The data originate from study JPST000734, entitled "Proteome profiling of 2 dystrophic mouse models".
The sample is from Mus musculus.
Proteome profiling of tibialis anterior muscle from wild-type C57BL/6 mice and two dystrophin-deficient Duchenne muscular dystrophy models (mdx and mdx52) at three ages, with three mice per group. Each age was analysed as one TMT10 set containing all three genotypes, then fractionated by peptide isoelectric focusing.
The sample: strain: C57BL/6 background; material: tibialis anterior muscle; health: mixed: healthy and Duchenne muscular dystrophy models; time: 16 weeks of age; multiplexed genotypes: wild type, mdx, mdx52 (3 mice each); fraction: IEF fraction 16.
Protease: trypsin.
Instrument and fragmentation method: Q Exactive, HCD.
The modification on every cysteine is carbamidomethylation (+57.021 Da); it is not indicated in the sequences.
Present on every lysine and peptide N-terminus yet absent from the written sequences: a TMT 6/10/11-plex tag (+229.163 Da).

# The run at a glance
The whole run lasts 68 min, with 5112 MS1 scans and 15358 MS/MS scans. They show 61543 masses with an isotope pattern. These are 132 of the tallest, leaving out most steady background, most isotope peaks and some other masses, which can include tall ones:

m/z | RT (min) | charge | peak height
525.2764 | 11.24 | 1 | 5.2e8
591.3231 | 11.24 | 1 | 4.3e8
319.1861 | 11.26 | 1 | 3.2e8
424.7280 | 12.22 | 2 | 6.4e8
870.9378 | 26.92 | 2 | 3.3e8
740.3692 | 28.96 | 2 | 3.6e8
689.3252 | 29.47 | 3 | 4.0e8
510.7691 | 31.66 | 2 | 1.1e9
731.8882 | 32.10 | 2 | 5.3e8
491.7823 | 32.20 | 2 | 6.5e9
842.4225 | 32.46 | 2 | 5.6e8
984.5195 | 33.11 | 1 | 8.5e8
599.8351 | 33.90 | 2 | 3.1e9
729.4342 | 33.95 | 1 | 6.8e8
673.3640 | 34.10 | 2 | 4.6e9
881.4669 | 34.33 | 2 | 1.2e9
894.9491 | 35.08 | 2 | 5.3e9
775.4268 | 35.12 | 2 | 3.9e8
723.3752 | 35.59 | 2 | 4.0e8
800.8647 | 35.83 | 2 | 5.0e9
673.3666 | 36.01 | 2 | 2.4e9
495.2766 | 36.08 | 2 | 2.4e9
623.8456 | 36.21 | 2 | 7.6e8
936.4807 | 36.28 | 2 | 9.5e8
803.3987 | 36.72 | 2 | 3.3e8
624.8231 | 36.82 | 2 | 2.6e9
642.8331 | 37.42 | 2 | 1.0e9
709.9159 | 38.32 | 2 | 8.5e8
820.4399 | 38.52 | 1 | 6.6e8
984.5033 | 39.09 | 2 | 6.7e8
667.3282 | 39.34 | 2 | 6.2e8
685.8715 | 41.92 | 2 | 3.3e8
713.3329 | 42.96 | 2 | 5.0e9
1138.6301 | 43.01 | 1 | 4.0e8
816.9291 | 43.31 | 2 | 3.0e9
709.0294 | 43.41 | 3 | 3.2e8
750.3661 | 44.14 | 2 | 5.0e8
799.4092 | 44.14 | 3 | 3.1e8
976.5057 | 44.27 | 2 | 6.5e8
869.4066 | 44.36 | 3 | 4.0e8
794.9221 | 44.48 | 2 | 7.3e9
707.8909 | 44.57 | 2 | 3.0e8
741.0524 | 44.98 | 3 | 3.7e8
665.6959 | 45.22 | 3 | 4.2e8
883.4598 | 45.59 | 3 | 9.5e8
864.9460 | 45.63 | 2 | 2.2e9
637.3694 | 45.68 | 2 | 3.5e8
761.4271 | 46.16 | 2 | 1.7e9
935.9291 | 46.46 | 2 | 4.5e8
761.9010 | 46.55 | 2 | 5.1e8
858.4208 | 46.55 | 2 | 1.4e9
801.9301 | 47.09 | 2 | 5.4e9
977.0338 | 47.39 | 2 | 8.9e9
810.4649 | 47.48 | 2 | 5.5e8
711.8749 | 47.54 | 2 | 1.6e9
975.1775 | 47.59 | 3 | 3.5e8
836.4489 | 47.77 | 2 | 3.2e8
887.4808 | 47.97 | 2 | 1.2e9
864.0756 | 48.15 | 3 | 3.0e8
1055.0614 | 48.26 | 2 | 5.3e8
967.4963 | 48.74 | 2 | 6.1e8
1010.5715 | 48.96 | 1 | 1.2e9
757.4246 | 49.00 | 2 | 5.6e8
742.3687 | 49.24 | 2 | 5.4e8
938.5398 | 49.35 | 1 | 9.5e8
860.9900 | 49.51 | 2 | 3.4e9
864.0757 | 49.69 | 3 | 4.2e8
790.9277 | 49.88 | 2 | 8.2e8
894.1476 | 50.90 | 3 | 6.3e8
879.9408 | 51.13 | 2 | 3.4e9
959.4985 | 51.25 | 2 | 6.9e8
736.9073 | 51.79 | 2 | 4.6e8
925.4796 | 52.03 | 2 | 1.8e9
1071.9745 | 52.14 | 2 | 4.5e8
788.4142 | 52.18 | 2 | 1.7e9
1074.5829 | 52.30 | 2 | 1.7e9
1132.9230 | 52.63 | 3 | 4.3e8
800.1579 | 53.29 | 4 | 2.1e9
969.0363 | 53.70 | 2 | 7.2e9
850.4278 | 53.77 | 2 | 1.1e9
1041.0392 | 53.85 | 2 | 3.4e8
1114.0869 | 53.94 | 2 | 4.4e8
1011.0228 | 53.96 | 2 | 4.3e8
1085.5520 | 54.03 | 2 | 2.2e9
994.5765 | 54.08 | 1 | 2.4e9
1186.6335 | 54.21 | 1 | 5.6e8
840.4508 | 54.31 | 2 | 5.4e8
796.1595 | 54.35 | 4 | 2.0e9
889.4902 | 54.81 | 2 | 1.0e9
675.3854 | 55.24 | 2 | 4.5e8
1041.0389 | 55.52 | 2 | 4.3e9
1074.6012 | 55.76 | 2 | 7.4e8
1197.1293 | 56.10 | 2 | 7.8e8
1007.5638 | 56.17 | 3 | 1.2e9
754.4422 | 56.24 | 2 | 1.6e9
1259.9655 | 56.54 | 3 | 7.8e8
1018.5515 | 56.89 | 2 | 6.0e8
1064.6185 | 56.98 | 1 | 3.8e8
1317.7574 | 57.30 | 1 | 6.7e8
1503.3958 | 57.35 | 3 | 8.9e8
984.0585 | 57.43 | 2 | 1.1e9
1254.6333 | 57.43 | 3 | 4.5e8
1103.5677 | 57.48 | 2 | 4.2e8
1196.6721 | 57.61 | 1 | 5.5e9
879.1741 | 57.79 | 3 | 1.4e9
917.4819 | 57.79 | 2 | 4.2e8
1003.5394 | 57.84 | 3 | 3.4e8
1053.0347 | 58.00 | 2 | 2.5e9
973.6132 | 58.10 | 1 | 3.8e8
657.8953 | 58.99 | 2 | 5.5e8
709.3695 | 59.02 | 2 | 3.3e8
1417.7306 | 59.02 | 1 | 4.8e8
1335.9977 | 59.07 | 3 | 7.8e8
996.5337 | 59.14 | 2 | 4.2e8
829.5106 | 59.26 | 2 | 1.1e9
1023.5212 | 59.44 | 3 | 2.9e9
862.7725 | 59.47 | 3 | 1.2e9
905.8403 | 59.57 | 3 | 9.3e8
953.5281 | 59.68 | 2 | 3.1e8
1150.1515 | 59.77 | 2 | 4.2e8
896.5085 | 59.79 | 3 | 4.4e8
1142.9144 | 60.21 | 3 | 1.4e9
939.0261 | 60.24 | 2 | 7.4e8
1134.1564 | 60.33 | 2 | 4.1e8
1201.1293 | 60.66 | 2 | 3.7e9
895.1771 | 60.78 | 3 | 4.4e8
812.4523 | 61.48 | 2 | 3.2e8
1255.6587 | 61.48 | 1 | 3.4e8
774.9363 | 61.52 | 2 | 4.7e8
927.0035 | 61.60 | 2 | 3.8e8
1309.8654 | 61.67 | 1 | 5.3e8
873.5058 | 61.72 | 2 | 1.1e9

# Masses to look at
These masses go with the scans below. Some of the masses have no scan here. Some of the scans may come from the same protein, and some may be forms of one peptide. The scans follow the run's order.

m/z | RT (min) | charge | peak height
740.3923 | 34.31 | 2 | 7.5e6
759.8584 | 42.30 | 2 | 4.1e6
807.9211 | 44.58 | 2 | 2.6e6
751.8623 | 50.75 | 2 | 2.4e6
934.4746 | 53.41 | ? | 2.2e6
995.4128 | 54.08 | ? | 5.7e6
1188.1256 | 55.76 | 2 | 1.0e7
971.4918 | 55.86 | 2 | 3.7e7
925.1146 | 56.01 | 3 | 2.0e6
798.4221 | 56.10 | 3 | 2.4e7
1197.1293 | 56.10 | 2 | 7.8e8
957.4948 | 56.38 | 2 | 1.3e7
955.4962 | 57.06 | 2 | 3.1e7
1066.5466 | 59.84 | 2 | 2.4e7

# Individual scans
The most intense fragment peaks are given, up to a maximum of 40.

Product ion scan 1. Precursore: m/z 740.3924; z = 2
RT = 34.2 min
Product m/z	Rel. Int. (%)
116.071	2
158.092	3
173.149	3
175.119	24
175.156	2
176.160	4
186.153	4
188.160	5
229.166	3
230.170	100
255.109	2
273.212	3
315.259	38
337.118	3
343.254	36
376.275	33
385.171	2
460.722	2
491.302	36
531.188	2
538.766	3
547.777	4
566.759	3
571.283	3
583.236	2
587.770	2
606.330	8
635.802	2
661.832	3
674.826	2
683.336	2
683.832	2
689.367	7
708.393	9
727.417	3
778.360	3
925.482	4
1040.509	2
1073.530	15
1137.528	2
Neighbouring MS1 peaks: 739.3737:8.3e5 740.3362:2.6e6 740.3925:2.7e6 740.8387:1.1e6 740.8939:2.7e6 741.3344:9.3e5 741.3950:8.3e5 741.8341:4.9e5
Assigned peaks:
ion	m/z
cleaved tag	230.170
a1	315.259
b1	343.254
y1	376.275
internal PSAE	385.171
y2	491.302
y3	606.330
y4-CH4SO	689.367
p-CH4SO(2+)	708.393
b5	727.417
b7-CH4SO	925.482
b8-CH4SO	1040.509
y8-CH4SO	1073.530
y8	1137.528
Possible sequences:
1. IPSAEM[Oxidation]N[Deamidated]DK (near certain, 99%)
From: Titin (Ttn, A2ASS6)

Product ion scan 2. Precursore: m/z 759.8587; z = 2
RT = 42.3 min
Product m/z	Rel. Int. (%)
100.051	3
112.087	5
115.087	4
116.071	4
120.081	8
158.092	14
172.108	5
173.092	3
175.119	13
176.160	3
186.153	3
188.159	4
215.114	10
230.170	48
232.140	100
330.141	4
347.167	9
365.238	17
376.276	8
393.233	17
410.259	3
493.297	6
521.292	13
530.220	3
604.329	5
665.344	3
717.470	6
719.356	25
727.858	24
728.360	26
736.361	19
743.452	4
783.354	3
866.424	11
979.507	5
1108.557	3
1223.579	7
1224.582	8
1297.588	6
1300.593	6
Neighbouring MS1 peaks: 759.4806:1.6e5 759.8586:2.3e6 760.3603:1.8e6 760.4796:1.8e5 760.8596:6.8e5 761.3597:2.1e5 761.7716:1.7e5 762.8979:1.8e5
Assigned peaks:
ion	m/z
imm(R-NH3)	112.087
imm(F)	120.081
y1-NH3	158.092
y1	175.119
y2-NH3	215.114
cleaved tag	230.170
y2	232.140
y3-NH3	330.141
y3	347.167
a1	365.238
b1	393.233
a2	493.297
b2	521.292
b3-CH4SO	604.329
b4-CH4SO	719.356
p-CH4SO(2+)	727.858
p-CH4SO(2+) isotope	728.360
y6	736.361
b4	783.354
b5-CH4SO	866.424
b6-CH4SO	979.507
b7-CH4SO	1108.557
b8-CH4SO	1223.579
b8-CH4SO isotope	1224.582
Possible sequences:
1. YQM[Oxidation]DFLQ[Deamidated]DGR (near certain, 98%)
From: Titin (Ttn, A2ASS6)

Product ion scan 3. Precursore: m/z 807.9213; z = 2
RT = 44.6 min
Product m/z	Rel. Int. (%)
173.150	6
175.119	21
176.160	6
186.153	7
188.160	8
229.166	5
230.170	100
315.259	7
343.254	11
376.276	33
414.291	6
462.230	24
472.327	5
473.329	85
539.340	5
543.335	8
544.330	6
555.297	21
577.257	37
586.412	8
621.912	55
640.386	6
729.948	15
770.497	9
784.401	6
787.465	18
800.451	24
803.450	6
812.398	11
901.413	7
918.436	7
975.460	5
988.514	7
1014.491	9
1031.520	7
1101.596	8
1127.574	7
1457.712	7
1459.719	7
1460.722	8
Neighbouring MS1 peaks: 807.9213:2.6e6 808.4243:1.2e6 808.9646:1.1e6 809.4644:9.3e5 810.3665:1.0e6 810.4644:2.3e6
Assigned peaks:
ion	m/z
cleaved tag	230.170
a1	315.259
b1	343.254
y1	376.276
y2	539.340
b3	555.297
y3	640.386
a6	784.401
y4	803.450
b6	812.398
b7	975.460
Possible sequences:
1. LD[Dehydrated]DAGEYTYK (toss-up, 45%)
2. LDD[Dehydrated]AGEYTYK (toss-up, 45%)
These differ only in where the modification sits.
From: Titin (Ttn, A2ASS6)

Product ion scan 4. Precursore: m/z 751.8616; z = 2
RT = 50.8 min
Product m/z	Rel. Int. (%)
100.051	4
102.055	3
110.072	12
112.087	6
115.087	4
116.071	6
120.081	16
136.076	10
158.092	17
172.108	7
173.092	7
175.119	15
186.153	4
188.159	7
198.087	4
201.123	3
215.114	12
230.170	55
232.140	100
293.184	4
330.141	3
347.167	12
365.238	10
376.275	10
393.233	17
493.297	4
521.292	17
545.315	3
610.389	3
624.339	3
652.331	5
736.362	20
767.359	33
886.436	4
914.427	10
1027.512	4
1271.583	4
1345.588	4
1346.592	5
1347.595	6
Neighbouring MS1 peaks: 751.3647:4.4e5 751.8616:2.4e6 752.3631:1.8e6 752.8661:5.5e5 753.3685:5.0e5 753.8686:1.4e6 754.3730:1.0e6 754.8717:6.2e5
Compared with scan 2, this peptide measures about 15.99 Da lighter. Recurring here: that scan's b1, b2, y1, y2, y3 and y6. Shifted by that mass: that scan's b4 to 767.359.
Assigned peaks:
ion	m/z
imm(R-NH3)	112.087
imm(F)	120.081
imm(Y)	136.076
y1-NH3	158.092
y1	175.119
y2-NH3	215.114
cleaved tag	230.170
y2	232.140
y3-NH3	330.141
y3	347.167
a1	365.238
b1	393.233
a2	493.297
b2	521.292
a3	624.339
b3	652.331
y6	736.362
b4	767.359
a5	886.436
b5	914.427
b6	1027.512
b8	1271.583
Possible sequences:
1. YQMDFLQ[Deamidated]DGR (near certain, 99%)
From: Titin (Ttn, A2ASS6)

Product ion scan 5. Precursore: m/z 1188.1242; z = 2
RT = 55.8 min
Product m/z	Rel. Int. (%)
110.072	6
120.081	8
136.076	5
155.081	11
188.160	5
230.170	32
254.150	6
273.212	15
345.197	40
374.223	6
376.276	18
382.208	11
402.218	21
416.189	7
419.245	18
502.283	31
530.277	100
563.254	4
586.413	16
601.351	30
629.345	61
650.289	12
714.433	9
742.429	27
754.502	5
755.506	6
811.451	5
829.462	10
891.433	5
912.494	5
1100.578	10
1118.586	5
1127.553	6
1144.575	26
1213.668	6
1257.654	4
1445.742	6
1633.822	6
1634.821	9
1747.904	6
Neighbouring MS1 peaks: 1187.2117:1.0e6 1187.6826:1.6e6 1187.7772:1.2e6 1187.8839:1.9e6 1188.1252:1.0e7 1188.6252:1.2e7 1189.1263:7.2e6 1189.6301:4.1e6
Assigned peaks:
ion	m/z
imm(F)	120.081
internal PG	155.081
cleaved tag	230.170
internal PGV	254.150
b1	345.197
a2	374.223
internal PGVQ	382.208
b2	402.218
y4	416.189
a3	502.283
b3	530.277
y5	563.254
a4	601.351
b4	629.345
y6	650.289
a5	714.433
b5	742.429
b6-H2O	811.451
b6	829.462
y8	891.433
b7-H2O	912.494
b9-H2O	1100.578
b9	1118.586
y11-NH3	1127.553
y11	1144.575
b10-H2O	1213.668
y12	1257.654
y14	1445.742
y16	1633.822
y16 isotope	1634.821
Possible sequences:
1. DGQVISTSTLPGVQISFSD[Dehydrated]GR (likely, 65%)
2. DGQVISTSTLPGVQISFS[Dehydrated]DGR (long shot, 20%)
These differ only in where the modification sits.
From: Titin (Ttn, A2ASS6)

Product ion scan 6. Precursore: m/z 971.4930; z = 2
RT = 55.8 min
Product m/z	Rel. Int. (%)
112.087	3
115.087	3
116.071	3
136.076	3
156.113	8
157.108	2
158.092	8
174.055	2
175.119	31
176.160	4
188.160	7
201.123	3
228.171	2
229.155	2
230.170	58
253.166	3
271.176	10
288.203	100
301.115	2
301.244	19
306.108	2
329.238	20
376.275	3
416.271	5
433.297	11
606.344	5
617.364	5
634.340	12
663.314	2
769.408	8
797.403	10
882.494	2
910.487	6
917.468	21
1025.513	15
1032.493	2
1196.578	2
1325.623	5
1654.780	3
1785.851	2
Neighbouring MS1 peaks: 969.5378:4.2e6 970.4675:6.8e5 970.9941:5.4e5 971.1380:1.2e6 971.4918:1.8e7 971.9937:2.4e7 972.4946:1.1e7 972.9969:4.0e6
Assigned peaks:
ion	m/z
imm(R-NH3)	112.087
imm(Y)	136.076
y1-H2O	157.108
y1-NH3	158.092
y1	175.119
cleaved tag	230.170
y2-NH3	271.176
y2	288.203
internal GNE	301.115
a1	301.244
internal SW[Dioxidation]	306.108
b1	329.238
b2	416.271
a3	606.344
y5	617.364
b3	634.340
a4	769.408
b4	797.403
a5	882.494
b5	910.487
y8	917.468
b6	1025.513
y9	1032.493
b8	1196.578
b9	1325.623
b12	1654.780
Possible sequences:
1. VSW[Dioxidation]YLDGNEITDLR (very likely, 90%)
From: Titin (Ttn, A2ASS6)

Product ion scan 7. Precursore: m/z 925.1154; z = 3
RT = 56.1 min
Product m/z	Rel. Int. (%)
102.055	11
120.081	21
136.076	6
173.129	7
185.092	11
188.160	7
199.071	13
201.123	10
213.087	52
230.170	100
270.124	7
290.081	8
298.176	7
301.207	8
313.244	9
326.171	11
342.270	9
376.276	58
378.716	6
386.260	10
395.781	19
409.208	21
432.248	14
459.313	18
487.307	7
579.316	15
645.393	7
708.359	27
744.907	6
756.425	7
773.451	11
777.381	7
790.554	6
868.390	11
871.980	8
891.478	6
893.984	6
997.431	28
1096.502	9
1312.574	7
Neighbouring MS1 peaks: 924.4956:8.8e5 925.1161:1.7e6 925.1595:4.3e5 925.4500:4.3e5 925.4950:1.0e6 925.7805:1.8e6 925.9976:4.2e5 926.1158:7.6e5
Assigned peaks:
ion	m/z
imm(E)	102.055
imm(F)	120.081
cleaved tag	230.170
b1	301.207
internal PDI	326.171
b2	432.248
b3	579.316
b4	708.359
b5	868.390
b6	997.431
b7	1096.502
b9	1312.574
Possible sequences:
1. AMFECEVSEPDITVQWMKD (very likely, 90%)
From: Titin (Ttn, A2ASS6)

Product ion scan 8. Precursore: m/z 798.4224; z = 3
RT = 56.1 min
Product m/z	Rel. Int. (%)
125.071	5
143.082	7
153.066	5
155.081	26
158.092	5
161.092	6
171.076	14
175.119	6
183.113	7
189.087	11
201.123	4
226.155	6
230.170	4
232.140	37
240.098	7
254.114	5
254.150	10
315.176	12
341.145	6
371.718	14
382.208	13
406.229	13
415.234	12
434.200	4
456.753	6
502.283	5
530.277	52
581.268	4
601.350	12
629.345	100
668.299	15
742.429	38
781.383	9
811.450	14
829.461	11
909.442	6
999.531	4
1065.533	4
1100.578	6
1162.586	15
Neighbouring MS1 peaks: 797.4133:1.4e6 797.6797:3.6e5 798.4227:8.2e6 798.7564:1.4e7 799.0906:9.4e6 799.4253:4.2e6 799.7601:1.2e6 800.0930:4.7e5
Assigned peaks:
ion	m/z
internal PG	155.081
y1-NH3	158.092
internal ST-CO	161.092
internal ST-H2O	171.076
y1	175.119
internal IS-H2O	183.113
internal ST	189.087
internal IS	201.123
cleaved tag	230.170
y2	232.140
internal PGV	254.150
internal PGVQ	382.208
y4	434.200
a3	502.283
b3	530.277
y5	581.268
a4	601.350
b4	629.345
y6	668.299
b5	742.429
y7	781.383
b6-H2O	811.450
b6	829.461
y8	909.442
b8-H2O	999.531
y10	1065.533
b9-H2O	1100.578
y11	1162.586
Possible sequences:
1. DGQVISTSTLPGVQISFSDGR (near certain, 99%)
From: Titin (Ttn, A2ASS6)

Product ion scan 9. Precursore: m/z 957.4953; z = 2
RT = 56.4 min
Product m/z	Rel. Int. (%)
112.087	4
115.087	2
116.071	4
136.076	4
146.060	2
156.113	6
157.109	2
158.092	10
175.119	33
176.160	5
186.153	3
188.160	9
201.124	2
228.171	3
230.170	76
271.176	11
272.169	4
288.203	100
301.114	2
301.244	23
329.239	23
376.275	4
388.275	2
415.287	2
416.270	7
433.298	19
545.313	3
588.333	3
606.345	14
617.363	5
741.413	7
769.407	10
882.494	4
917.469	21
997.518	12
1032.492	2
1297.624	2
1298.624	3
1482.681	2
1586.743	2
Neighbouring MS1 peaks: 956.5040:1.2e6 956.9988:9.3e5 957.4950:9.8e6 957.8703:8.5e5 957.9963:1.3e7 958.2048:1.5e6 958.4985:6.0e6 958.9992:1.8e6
Against scan 6, this peptide measures about 28.00 Da lighter. Shared peaks include that scan's b1, b2, y1, y2, y5, y8 and y9. Moved by the same mass: that scan's b3 to 606.345, b4 to 769.407, b5 to 882.494, b6 to 997.518, b9 to 1297.624.
Assigned peaks:
ion	m/z
imm(R-NH3)	112.087
imm(Y)	136.076
y1-H2O	157.109
y1-NH3	158.092
y1	175.119
cleaved tag	230.170
y2-NH3	271.176
y2	288.203
internal GNE	301.114
a1	301.244
b1	329.239
a2	388.275
b2	416.270
b3-H2O	588.333
b3	606.345
y5	617.363
a4	741.413
b4	769.407
b5	882.494
y8	917.469
b6	997.518
y9	1032.492
b9	1297.624
b9 isotope	1298.624
Possible sequences:
1. VSW[Trp->Kynurenin]YLDGNEITDLR (very likely, 90%)
From: Titin (Ttn, A2ASS6)

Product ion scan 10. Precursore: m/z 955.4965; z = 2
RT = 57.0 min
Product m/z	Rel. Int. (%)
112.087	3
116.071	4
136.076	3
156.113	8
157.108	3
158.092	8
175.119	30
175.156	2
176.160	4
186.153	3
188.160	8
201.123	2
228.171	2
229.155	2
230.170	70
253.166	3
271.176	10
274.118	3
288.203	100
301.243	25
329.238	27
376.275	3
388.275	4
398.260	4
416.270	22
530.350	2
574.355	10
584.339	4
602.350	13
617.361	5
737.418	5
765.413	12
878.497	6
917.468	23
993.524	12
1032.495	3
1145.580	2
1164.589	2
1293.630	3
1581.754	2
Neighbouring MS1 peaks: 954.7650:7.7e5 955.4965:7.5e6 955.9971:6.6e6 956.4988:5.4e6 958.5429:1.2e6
Relative to scan 9, this peptide measures about 4.00 Da lighter. The peaks in common include that scan's b1, b2, y1, y2, y5, y8 and y9. Shifted by that mass: scan 9's b3 to 602.350, b4 to 765.413, b5 to 878.497, b6 to 993.524, b9 to 1293.630.
Assigned peaks:
ion	m/z
imm(R-NH3)	112.087
imm(Y)	136.076
y1-H2O	157.108
y1-NH3	158.092
y1	175.119
cleaved tag	230.170
y2-NH3	271.176
internal SW	274.118
y2	288.203
a1	301.243
b1	329.238
a2	388.275
b2-H2O	398.260
b2	416.270
a3	574.355
b3-H2O	584.339
b3	602.350
y5	617.361
a4	737.418
b4	765.413
b5	878.497
y8	917.468
b6	993.524
y9	1032.495
y10	1145.580
b8	1164.589
b9	1293.630
y13	1581.754
Possible sequences:
1. VSWYLDGNEITDLR (near certain, 99%)
From: Titin (Ttn, A2ASS6)

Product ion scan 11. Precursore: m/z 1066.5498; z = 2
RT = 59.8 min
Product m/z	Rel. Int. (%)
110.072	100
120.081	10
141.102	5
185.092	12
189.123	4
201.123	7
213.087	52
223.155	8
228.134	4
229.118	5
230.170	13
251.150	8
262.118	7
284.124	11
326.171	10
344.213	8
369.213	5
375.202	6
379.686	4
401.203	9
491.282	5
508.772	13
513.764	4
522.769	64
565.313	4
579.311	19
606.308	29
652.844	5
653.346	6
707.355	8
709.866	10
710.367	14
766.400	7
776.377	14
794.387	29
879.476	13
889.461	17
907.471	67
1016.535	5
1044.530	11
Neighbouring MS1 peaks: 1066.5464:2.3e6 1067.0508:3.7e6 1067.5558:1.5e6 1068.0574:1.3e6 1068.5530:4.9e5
Assigned peaks:
ion	m/z
imm(H)	110.072
imm(F)	120.081
internal PD-CO	185.092
y2	189.123
internal SL	201.123
internal PD	213.087
internal LH-CO	223.155
internal NL	228.134
internal DI	229.118
cleaved tag	230.170
internal LH	251.150
internal FN	262.118
internal APD	284.124
internal PDI	326.171
b1	344.213
internal IFN	375.202
y4	401.203
b2	491.282
b8(2+)	579.311
b3	606.308
b9(2+)	652.844
b9(2+) isotope	653.346
b4	707.355
b10(2+)	709.866
b10(2+) isotope	710.367
b5-H2O	776.377
b5	794.387
a6	879.476
b6-H2O	889.461
b6	907.471
a7	1016.535
b7	1044.530
Possible sequences:
1. NFDTSLHIFNLEAPDIG (near certain, 99%)
From: Titin (Ttn, A2ASS6)

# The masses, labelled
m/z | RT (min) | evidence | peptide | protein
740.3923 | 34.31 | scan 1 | IPSAEM[Oxidation]N[Deamidated]DK | Ttn
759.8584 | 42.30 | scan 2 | YQM[Oxidation]DFLQ[Deamidated]DGR | Ttn
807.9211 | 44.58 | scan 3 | LD[Dehydrated]DAGEYTYK (site uncertain) | Ttn
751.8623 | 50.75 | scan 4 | YQMDFLQ[Deamidated]DGR | Ttn
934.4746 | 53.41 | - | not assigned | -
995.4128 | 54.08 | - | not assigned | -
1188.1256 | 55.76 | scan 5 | DGQVISTSTLPGVQISFSD[Dehydrated]GR (site uncertain) | Ttn
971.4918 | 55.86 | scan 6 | VSW[Dioxidation]YLDGNEITDLR | Ttn
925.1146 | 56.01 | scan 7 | AMFECEVSEPDITVQWMKD | Ttn
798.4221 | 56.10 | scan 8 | DGQVISTSTLPGVQISFSDGR | Ttn
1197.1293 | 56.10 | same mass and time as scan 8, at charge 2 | DGQVISTSTLPGVQISFSDGR | Ttn
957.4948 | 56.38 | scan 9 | VSW[Trp->Kynurenin]YLDGNEITDLR | Ttn
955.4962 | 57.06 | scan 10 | VSWYLDGNEITDLR | Ttn
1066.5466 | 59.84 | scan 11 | NFDTSLHIFNLEAPDIG | Ttn

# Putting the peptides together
- Scans 1, 2, 3, 4, 5, 6, 7, 8, 9, 10 and 11: 7 peptides of Titin (Ttn, A2ASS6). These scans cover residues 42-62, 1339-1348, 2689-2698, 3081-3099, 5781-5794, 7398-7414 and 7592-7600 of its 35213 residues.